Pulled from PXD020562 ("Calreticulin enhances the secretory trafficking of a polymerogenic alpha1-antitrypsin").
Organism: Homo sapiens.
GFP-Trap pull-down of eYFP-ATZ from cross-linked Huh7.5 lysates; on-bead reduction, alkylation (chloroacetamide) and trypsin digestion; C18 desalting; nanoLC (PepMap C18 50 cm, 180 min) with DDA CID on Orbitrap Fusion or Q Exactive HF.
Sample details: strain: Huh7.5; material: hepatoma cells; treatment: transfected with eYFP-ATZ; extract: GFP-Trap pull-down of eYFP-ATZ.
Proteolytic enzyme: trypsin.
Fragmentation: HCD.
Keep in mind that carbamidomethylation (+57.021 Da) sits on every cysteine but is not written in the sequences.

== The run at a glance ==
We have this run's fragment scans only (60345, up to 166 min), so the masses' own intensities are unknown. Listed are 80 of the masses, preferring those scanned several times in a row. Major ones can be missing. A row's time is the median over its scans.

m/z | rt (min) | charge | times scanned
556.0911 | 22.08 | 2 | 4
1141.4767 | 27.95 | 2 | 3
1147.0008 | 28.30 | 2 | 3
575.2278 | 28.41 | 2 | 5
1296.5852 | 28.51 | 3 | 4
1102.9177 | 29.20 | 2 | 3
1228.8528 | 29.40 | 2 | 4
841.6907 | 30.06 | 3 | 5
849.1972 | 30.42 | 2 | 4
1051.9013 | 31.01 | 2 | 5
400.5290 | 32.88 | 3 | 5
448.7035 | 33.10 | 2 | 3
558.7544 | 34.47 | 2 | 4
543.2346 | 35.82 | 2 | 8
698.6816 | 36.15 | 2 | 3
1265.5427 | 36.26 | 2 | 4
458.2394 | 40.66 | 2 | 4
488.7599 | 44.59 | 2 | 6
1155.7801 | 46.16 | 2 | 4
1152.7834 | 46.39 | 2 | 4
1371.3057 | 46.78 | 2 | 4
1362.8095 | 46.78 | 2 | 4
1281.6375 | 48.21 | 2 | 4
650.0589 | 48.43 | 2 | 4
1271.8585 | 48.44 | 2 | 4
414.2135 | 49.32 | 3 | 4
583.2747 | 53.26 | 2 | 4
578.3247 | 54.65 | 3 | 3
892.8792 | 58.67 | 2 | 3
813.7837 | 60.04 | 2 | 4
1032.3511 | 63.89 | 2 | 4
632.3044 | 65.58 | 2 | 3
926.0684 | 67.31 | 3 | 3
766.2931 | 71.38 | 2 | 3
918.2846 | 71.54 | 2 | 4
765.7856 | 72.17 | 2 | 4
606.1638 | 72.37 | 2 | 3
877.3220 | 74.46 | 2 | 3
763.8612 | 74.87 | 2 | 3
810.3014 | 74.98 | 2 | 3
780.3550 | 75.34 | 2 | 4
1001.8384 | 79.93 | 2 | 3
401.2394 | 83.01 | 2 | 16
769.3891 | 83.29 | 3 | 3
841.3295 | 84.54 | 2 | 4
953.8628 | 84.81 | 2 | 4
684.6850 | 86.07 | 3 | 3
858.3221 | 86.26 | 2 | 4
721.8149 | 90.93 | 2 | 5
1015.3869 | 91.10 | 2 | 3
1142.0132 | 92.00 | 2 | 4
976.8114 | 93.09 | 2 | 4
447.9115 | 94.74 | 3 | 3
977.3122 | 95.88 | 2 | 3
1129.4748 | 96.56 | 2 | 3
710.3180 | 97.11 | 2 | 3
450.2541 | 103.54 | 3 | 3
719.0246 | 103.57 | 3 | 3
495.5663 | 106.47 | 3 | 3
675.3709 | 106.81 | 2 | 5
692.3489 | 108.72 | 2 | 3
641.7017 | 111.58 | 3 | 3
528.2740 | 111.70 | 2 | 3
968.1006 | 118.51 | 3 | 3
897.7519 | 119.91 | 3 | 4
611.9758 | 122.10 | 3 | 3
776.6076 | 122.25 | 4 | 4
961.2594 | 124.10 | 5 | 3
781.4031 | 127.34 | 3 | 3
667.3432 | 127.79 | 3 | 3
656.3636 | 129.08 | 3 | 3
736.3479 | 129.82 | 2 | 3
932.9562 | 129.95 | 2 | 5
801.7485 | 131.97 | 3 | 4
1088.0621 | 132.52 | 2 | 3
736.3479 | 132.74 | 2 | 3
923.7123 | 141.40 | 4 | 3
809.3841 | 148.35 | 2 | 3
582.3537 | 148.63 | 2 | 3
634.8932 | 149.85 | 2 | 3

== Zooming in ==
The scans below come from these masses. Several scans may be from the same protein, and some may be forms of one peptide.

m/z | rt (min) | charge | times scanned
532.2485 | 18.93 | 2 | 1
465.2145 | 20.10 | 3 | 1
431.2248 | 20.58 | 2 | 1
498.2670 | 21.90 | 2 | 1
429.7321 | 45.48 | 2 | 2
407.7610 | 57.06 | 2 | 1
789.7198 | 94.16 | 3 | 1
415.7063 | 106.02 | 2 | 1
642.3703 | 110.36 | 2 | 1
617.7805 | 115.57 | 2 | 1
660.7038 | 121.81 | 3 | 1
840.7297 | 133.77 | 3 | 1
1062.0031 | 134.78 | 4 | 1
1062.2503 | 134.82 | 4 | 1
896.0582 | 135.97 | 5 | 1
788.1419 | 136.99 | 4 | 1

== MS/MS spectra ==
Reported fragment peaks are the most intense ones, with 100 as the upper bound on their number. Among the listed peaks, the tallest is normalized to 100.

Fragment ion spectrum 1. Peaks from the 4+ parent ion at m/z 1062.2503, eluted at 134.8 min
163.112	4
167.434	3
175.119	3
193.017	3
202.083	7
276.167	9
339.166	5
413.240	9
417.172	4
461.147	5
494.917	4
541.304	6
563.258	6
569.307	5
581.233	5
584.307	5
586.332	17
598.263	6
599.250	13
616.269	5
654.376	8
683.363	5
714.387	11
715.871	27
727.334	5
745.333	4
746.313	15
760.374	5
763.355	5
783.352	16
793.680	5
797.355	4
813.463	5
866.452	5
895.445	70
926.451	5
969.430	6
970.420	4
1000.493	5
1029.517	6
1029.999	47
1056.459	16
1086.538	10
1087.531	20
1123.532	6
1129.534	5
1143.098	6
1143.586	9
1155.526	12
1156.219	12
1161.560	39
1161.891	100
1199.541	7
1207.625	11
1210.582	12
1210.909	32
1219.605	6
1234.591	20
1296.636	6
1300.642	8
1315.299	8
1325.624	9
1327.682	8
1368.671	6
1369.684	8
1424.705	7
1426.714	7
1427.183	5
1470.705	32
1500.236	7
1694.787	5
Peak assignments:
y1 +R	175.119
y2 +T	276.167
y13^2	715.871
y16^2 +PFD	895.445
y19^2 +PGD	1029.999
y20^2 +L	1086.538
y24^2	1368.671
y30^3	1161.560
y31^3 +F	1210.582
b2 +SN	202.083
b5 +TGG	417.172
b7 +QA	616.269
b7-H2O	598.263
b7-NH3	599.250
b8-H2O	745.333
b8-NH3	746.313
y30^3+i	1161.891
y31^3+i	1210.909
Likeliest peptide: SNTGGQAFPQCVFDHWQILPGDPFDNSSRPSQVVAETR picked at isotope +1
Posterior probability: 60%
Other candidates: SNTGGQAFPQCVFDHWQ[+0.9840]ILPGDPFDNSSRPSQVVAETR (prob. 25%); another sequence or form (prob. 15%)
From: Elongation factor 2 (EEF2, P13639)

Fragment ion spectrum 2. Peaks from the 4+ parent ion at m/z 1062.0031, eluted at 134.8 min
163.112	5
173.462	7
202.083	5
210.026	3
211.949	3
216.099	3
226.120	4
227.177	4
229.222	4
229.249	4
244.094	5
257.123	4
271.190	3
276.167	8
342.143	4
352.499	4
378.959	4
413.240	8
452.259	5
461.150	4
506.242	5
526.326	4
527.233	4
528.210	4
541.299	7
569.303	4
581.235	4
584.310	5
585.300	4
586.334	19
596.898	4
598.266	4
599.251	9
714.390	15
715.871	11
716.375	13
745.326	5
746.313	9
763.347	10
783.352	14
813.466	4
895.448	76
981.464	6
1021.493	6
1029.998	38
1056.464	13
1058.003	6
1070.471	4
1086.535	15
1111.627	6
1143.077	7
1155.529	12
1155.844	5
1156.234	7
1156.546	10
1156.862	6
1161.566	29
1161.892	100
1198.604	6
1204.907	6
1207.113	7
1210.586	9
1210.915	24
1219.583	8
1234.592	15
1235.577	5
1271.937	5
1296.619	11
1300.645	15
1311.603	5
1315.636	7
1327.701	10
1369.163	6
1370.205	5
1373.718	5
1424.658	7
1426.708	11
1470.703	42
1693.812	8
Peak assignments:
y2 +TR	276.167
y13^2	715.871
y16^2 +PFD	895.448
y18^2 +GD	981.464
y19^2 +P	1029.998
y20^2 +L	1086.535
y21^2 +I	1143.077
y22^2 +Q	1207.113
y30^3	1161.566
y31^3 +F	1210.586
b2 +SN	202.083
b8	763.347
y19-NH3^2	1021.493
y22-NH3^2	1198.604
b4-H2O	342.143
b6-NH3	528.210
b7-H2O	598.266
b7-NH3	599.251
b8-H2O	745.326
b8-NH3	746.313
int TGG	216.099
int GQA	257.123
y13^2+i	716.375
y30^3+i	1161.892
y31^3+i	1210.915
Likeliest peptide: SNTGGQAFPQCVFDHWQILPGDPFDNSSRPSQVVAETR
Posterior probability: 90%
From: Elongation factor 2 (EEF2, P13639)

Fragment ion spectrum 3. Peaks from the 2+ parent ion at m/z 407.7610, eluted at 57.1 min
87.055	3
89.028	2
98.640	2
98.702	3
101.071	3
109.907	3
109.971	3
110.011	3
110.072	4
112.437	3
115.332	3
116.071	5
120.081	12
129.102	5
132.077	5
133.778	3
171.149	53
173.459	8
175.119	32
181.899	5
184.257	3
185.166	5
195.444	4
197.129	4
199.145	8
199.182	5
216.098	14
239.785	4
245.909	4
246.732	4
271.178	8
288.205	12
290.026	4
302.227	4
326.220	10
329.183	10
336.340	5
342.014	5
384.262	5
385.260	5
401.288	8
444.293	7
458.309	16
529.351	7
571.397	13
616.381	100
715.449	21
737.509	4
Peak assignments:
y1 +R	175.119
y2 +L	288.205
y3 +L	401.288
y4 +Q	529.351
y5 +S	616.381
y6 +V	715.449
b2 +VV	199.145
y2-NH3	271.178
y3-NH3	384.262
a2	171.149
int SQ	216.098
int SQL	329.183
Imm-Q	101.071
Likeliest peptide: VVSQLLR
Posterior probability: 95%
From: Ubiquitin carboxyl-terminal hydrolase 9X (USP9X, Q93008) (or a close relative)

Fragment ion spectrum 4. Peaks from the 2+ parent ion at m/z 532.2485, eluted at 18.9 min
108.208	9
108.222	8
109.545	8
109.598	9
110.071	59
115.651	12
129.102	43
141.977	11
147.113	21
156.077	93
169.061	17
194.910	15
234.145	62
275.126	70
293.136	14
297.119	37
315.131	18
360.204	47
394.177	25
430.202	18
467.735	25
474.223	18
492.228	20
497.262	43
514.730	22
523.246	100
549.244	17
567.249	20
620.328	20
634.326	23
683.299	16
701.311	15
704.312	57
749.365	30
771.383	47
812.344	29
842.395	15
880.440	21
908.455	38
Peak assignments:
y1 +K	147.113
y2 +S	234.145
y4 +EE	492.228
y5 +K	620.328
y6 +E	749.365
y8^2 +GQ	467.735
b3 +EGQ	315.131
b6 +EKE	701.311
y1-H2O	129.102
y4-H2O	474.223
b2-H2O	169.061
b3-H2O	297.119
b6-H2O	683.299
b7-H2O	812.344
precursor-H2O^2	523.246
Likeliest peptide: EGQEKEESK
Posterior probability: 99%
From: 26S proteasome non-ATPase regulatory subunit 7 (PSMD7, P51665)

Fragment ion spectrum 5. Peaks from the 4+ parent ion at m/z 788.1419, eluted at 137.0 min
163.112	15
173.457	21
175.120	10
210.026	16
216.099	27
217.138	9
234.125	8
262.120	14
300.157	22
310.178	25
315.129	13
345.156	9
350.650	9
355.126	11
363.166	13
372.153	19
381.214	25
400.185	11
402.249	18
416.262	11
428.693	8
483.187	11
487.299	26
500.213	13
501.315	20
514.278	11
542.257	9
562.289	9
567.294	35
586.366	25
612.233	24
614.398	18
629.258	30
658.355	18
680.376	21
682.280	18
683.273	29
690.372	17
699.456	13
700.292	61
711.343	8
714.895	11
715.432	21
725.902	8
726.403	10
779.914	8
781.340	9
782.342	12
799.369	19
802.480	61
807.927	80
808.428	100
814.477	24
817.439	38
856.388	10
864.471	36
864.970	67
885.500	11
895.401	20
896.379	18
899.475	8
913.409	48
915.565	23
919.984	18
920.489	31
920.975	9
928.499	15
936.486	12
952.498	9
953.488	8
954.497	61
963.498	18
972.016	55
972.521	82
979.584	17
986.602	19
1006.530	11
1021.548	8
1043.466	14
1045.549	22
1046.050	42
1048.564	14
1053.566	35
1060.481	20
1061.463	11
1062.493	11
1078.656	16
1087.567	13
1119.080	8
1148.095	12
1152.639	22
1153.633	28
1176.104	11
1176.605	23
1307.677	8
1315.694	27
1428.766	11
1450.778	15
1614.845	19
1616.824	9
Peak assignments:
y2 +YK	310.178
y3 +A	381.214
y4 +W	567.294
y5 +L	680.376
y6 +H	817.439
y7 +H	954.497
y8 +V	1053.566
y9 +V	1152.639
y10 +Y	1315.694
y10^2	658.355
y11^2 +L	714.895
y13 +GE	1614.845
y13^2	807.927
y14^2 +I	864.471
y15^2 +Q	928.499
y16^2 +S	972.016
y17^2 +F	1045.549
y18^2 +F	1119.080
y20^2 +GG	1176.104
b3 +QEN	372.153
b4 +Q	500.213
b5 +E	629.258
b6 +A	700.292
b7 +V	799.369
b8 +G	856.388
b9 +G	913.409
b10 +F	1060.481
y15-NH3^2	919.984
y16-NH3^2	963.498
b3-NH3	355.126
b4-NH3	483.187
b5-NH3	612.233
b6-H2O	682.280
b6-NH3	683.273
b7-NH3	782.342
b9-H2O	895.401
b9-NH3	896.379
int SQ	216.099
int GGF	262.120
int EAV	300.157
int FSQ-H2O	345.156
int FSQ	363.166
y13^2+i	808.428
y14^2+i	864.970
y15-NH3^2+i	920.489
y16^2+i	972.521
y17^2+i	1046.050
y9+i	1153.633
y20^2+i	1176.605
Likeliest peptide: QENQEAVGGFFSQIGELYVVHHLWAYK
Posterior probability: 99%
From: Protein NipSnap homolog 1 (NIPSNAP1, Q9BPW8)
Probably mixed in: KPLVIIAEDVDGEALSTLVLNR (3+), giving y1 175.120, y3 402.249, y4 501.315, y5 614.398, y7 802.480, y8 915.565, b9 979.584, y9 986.602, b10 1078.656, b14 1450.778

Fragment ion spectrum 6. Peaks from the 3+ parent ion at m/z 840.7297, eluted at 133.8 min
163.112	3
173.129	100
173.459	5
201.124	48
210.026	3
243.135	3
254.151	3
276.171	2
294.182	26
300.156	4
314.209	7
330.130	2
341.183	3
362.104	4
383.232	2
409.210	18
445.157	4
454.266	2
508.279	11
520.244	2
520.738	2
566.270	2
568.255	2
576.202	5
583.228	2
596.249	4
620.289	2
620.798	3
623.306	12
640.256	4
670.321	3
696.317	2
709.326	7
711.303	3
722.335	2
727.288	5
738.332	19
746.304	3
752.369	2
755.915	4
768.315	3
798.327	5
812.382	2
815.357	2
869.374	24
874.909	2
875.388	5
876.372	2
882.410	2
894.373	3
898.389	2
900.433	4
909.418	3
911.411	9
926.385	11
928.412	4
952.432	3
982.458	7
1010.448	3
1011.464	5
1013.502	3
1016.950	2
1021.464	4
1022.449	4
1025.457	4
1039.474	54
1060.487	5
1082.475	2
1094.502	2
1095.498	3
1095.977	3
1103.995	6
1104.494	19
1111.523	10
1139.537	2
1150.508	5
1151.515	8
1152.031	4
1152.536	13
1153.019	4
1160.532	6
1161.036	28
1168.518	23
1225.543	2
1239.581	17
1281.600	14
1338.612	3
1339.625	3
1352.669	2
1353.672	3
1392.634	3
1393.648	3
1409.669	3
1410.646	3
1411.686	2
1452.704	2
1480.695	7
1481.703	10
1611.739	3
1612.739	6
Peak assignments:
y2 +FK	294.182
y3 +D	409.210
y4 +V	508.279
y5 +D	623.306
y6 +D	738.332
y7 +M	869.374
y8 +L	982.458
y9 +G	1039.474
y9^2	520.244
y10 +E	1168.518
y11 +I	1281.600
y12 +Q	1409.669
y13 +A	1480.695
y14 +M	1611.739
y15^2 +H	874.909
y19^2	1060.487
y20^2 +S	1103.995
y21^2 +L	1160.532
b2 +TV	201.124
b3 +L	314.209
b11	1111.523
b12 +Q	1239.581
b12^2	620.289
b13 +I	1352.669
b14 +E	1481.703
y2-H2O	276.171
y9-H2O	1021.464
y9-NH3	1022.449
y10-H2O	1150.508
y12-NH3	1392.634
y21-NH3^2	1152.031
b4-H2O	383.232
b5-H2O	454.266
b11-NH3	1094.502
a2	173.129
int IE	243.135
int IEG	300.156
int DDV	330.130
int MDD	362.104
int DDVD	445.157
b13+i	1353.672
y12-NH3+i	1393.648
Likeliest peptide: TVLSANADHMAQIEGLMDDVDFK
Posterior probability: 99%
From: Hypoxia up-regulated protein 1 (HYOU1, Q9Y4L1)

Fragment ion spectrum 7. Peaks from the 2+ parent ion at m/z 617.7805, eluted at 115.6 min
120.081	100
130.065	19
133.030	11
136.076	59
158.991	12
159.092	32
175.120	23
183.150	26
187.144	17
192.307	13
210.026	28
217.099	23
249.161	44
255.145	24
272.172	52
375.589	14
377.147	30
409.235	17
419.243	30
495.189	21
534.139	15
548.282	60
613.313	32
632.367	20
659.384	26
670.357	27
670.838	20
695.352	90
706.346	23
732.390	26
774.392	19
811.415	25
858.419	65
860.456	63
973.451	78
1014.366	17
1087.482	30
Peak assignments:
y1 +R	175.120
y2 +P	272.172
y3 +F	419.243
y4 +E	548.282
y5 +F	695.352
y6 +Y	858.419
y7 +D	973.451
y8 +N	1087.482
b3 +FND	377.147
y2-NH3	255.145
Imm-F	120.081
Imm-Y	136.076
Likeliest peptide: FNDYFEFPR
Posterior probability: 99%
From: Ubiquitin carboxyl-terminal hydrolase 9X (USP9X, Q93008) (or a close relative)

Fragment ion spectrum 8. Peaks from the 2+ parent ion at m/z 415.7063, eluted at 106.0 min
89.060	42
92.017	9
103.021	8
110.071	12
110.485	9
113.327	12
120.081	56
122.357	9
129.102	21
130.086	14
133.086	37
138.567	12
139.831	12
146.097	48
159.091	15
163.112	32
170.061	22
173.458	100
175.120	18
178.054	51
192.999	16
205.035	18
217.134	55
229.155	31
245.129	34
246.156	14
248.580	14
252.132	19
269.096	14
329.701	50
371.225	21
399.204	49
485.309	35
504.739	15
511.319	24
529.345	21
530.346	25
Peak assignments: no assignments
Likeliest peptide: unknown

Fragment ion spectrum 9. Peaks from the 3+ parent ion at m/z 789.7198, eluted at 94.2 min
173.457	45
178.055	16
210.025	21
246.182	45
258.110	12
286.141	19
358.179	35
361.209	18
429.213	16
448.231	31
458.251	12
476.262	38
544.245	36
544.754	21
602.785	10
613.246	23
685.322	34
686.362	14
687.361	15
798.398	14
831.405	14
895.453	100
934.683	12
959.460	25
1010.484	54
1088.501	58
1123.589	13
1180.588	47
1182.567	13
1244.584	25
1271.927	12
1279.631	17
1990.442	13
Peak assignments:
y6	685.322
y7 +L	798.398
y8 +P	895.453
y8^2	448.231
y9 +D	1010.484
y11 +GI	1180.588
b4	476.262
b7 +PEE	831.405
b8 +Q	959.460
b9 +E	1088.501
b9^2	544.754
b11 +VG	1244.584
b4-H2O	458.251
int EQ	258.110
int EVG	286.141
int PEEQE	613.246
Likeliest peptide: HPLQPEEQEVGIDPLSSYSNK
Posterior probability: 99%
From: TBC1 domain family member 5 (TBC1D5, Q92609)

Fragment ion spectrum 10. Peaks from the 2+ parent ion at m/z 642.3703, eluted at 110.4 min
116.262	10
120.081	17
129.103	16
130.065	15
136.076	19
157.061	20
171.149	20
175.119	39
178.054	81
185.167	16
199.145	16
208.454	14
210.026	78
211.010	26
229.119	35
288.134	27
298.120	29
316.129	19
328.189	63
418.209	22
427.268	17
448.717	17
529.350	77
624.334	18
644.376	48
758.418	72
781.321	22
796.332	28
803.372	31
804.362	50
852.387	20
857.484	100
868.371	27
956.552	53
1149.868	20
Peak assignments:
y1 +R	175.119
y5	529.350
y6 +N[+0.9840]	644.376
y7 +N	758.418
y8 +V	857.484
y9 +V	956.552
b2 +ID	229.119
b3 +V	328.189
int VV-CO	171.149
int VV	199.145
Likeliest peptide: IDVVVNN[+0.9840]AGILR
Posterior probability: 98%
From: Peroxisomal multifunctional enzyme type 2 (HSD17B4, P51659)

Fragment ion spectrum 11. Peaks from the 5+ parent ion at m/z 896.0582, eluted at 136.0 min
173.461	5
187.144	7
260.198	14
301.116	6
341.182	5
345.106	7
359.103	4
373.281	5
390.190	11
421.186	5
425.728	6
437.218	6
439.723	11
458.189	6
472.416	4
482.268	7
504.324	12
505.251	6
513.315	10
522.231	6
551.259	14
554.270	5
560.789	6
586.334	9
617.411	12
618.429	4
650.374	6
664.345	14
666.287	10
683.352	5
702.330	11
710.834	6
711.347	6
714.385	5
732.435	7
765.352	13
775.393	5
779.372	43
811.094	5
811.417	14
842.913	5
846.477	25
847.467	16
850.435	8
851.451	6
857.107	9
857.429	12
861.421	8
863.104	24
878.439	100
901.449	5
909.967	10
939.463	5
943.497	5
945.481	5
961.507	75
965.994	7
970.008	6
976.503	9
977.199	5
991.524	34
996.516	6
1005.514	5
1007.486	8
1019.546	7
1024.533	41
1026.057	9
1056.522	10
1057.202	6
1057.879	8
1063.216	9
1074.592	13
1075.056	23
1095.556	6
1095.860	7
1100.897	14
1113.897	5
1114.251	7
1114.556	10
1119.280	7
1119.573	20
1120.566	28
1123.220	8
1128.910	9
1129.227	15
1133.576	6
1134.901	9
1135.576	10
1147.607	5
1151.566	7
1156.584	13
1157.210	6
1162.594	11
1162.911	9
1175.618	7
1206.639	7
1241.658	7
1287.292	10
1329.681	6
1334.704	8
Peak assignments:
y2 +IK	260.198
y3 +L	373.281
y3^2	187.144
y4 +M	504.324
y5 +I	617.411
y6 +D	732.435
y7 +N	846.477
y8 +D	961.507
y9 +L	1074.592
y21^2	1206.639
y24^2 +NAA	1334.704
y27^3 +QFI	1019.546
y30^3 +GNE	1119.573
y31^3 +E	1162.594
b4	437.218
b5 +N	551.259
b6 +I	664.345
b7 +D	779.372
b7^2	390.190
b8 +V	878.439
b8^2	439.723
b9 +L	991.524
b10 +E	1120.566
b10^2	560.789
b13^2 +GNE	710.834
b29^3	1063.216
b31^3 +NT	1134.901
b35^3	1287.292
y8-H2O	943.497
y12-NH3	1329.681
y16-H2O^2	901.449
y20-H2O^2	1133.576
b8-NH3	861.421
b13-NH3^2	702.330
int EGN	301.116
int DND	345.106
int LDND	458.189
Likeliest peptide: LGEHNIDVLEGNEQFINAAKIITHPNFN[+0.9840]GNTLDNDIMLIK
Posterior probability: 45%
Other candidates: LGEHNIDVLEGNEQFINAAKIITHPNFNGNTLDNDIMLIK picked at isotope +1 (prob. 25%); LGEHNIDVLEGNEQFINAAKIITHPN[+0.9840]FNGNTLDNDIMLIK (prob. 10%); LGEHNIDVLEGNEQFINAAKIITHPNFNGN[+0.9840]TLDNDIMLIK (prob. 5%)
From: Trypsin (P00761, Sus scrofa), a common contaminant

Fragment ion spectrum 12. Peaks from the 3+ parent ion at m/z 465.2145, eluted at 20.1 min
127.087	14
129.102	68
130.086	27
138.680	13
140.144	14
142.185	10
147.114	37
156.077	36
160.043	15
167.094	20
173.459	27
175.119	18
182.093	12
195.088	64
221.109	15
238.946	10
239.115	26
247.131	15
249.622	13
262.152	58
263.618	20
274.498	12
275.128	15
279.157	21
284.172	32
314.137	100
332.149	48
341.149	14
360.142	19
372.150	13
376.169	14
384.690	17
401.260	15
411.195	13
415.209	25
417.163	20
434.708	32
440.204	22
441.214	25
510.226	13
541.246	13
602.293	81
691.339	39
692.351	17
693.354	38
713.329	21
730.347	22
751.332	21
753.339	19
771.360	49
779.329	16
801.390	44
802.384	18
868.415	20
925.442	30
Peak assignments:
y1 +K	147.114
y2 +H	284.172
y7	771.360
y8 +P	868.415
y8^2	434.708
y9 +G	925.442
b2 +HG	195.088
b3 +H	332.149
b5^2 +HG	263.618
b8 +PGA	751.332
b8^2	376.169
b9^2 +Q	440.204
y1-H2O	129.102
y1-NH3	130.086
b3-H2O	314.137
a2	167.094
Likeliest peptide: HGHHGPGAQCAHK
Posterior probability: 99%
From: Dolichyl-diphosphooligosaccharide--protein glycosyltransferase subunit STT3B (STT3B, Q8TCJ2)

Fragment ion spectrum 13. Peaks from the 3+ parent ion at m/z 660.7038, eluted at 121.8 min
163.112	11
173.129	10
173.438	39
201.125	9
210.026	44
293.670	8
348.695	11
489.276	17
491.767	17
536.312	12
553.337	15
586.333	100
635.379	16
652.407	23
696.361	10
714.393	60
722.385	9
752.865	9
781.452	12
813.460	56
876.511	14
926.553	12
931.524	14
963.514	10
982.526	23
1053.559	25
Peak assignments: no assignments
Likeliest peptide: unassigned

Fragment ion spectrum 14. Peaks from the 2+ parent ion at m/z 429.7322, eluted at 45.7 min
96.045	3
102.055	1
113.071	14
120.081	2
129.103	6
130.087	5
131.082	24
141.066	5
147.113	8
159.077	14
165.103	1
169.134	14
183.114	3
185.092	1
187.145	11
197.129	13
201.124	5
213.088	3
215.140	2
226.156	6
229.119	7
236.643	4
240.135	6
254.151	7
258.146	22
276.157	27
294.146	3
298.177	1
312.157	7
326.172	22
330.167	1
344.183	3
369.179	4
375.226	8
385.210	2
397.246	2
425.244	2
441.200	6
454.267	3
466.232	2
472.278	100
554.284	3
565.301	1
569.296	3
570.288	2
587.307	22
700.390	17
Peak assignments:
y1 +K	147.113
y2 +E	276.157
y3 +V	375.226
y4 +P	472.278
y4^2	236.643
y5 +D	587.307
y6 +L	700.390
b2 +GT	159.077
y1-H2O	129.103
y1-NH3	130.087
y2-H2O	258.146
y4-H2O	454.267
y5-H2O	569.296
b2-H2O	141.066
b3-H2O	254.151
b4-H2O	369.179
b5-H2O	466.232
b6-H2O	565.301
a2	131.082
int PV-CO	169.134
int DP-CO	185.092
int TL-CO	187.145
int PV	197.129
int LD-CO	201.124
int DP	213.088
int TL	215.140
int LD	229.119
int DPV	312.157
int LDP	326.172
int TLD	330.167
int LDPV	425.244
int DPVE	441.200
Imm-E	102.055
Likeliest peptide: GTLDPVEK
Posterior probability: 99%
From: Heat shock cognate 71 kDa protein (HSPA8, P11142)

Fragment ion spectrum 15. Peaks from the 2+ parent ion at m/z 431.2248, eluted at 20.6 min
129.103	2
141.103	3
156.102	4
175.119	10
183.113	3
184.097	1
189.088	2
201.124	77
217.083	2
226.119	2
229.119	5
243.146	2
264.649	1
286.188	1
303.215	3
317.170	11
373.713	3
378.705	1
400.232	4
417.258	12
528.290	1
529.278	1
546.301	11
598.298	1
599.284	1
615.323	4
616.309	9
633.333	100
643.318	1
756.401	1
Peak assignments:
y1 +R	175.119
y2 +K	303.215
y3 +N	417.258
y4 +E	546.301
y5 +S	633.333
y5^2	317.170
y6^2 +I	373.713
b2 +DI	229.119
y2-NH3	286.188
y3-NH3	400.232
y4-H2O	528.290
y4-NH3	529.278
y4-H2O^2	264.649
y5-H2O	615.323
y5-NH3	616.309
a2	201.124
int SE-CO	189.088
int SE	217.083
int NK	243.146
Likeliest peptide: DISENKR
Posterior probability: 99%
From: Heat shock cognate 71 kDa protein (HSPA8, P11142) (or a close relative)

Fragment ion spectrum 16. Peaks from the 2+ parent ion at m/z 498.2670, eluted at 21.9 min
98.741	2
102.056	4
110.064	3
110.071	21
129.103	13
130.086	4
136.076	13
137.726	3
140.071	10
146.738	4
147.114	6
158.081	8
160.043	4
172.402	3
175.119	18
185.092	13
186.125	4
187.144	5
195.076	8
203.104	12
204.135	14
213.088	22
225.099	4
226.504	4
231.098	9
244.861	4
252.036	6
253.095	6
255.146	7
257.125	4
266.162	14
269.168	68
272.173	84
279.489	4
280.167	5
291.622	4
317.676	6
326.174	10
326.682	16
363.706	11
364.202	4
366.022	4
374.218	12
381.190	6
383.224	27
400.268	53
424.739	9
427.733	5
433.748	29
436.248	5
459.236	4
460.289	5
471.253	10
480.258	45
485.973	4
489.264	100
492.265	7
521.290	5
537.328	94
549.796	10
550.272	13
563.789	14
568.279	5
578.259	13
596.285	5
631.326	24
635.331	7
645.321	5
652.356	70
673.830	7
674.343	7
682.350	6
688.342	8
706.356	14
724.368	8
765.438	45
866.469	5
Peak assignments:
y1 +R	175.119
y2 +P	272.173
y3 +K	400.268
y4 +H	537.328
y4^2	269.168
y5 +D	652.356
y5^2	326.682
y6 +L	765.438
y6^2	383.224
y7^2 +T	433.748
b2 +ET	231.098
b6	724.368
y2-NH3	255.146
y5-NH3	635.331
y5-H2O^2	317.676
y6-H2O^2	374.218
y7-H2O^2	424.739
b2-H2O	213.088
b3-H2O	326.174
b5-H2O	578.259
b6-H2O	706.356
a1	102.056
a2	203.104
precursor-H2O^2	489.264
int DH-CO	225.099
int DH	253.095
int HK	266.162
int DHK	381.190
Imm-H	110.071
Likeliest peptide: ETLDHKPR
Posterior probability: 99%
From: Dolichyl-diphosphooligosaccharide--protein glycosyltransferase subunit STT3B (STT3B, Q8TCJ2)

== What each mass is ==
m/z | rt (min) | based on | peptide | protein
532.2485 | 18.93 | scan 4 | EGQEKEESK | PSMD7
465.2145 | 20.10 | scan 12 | HGHHGPGAQCAHK | STT3B
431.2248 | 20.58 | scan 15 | DISENKR | HSPA8 (or a close relative)
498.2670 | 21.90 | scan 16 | ETLDHKPR | STT3B
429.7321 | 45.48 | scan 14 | GTLDPVEK | HSPA8
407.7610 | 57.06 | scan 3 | VVSQLLR | USP9X (or a close relative)
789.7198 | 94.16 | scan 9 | HPLQPEEQEVGIDPLSSYSNK | TBC1D5
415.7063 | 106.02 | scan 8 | no label | -
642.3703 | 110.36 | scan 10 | IDVVVNN[+0.9840]AGILR | HSD17B4
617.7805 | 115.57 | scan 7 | FNDYFEFPR | USP9X (or a close relative)
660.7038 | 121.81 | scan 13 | no label | -
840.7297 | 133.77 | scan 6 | TVLSANADHMAQIEGLMDDVDFK | HYOU1
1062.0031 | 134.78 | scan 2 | SNTGGQAFPQCVFDHWQILPGDPFDNSSRPSQVVAETR | EEF2
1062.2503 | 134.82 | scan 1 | SNTGGQAFPQCVFDHWQILPGDPFDNSSRPSQVVAETR picked at isotope +1 (uncertain) | EEF2
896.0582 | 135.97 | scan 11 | LGEHNIDVLEGNEQFINAAKIITHPNFN[+0.9840]GNTLDNDIMLIK (modification uncertain) | Trypsin (P00761) of Sus scrofa, a contaminant
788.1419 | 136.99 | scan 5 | QENQEAVGGFFSQIGELYVVHHLWAYK | NIPSNAP1

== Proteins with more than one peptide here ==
- Scans 3 and 7: 2 peptides of Ubiquitin carboxyl-terminal hydrolase 9X (USP9X, Q93008). These scans cover residues 1812-1820 and 2231-2237 of its 2554 residues. Each could also come from a close relative.
- Scans 12 and 16: 2 peptides of Dolichyl-diphosphooligosaccharide--protein glycosyltransferase subunit STT3B (STT3B, Q8TCJ2). These scans cover residues 31-43 and 779-786 of its 826 residues.
- Scans 14 and 15: 2 peptides of Heat shock cognate 71 kDa protein (HSPA8, P11142). These scans cover residues 252-258 and 312-319 of its 646 residues. 1 of the peptides could also come from a close relative.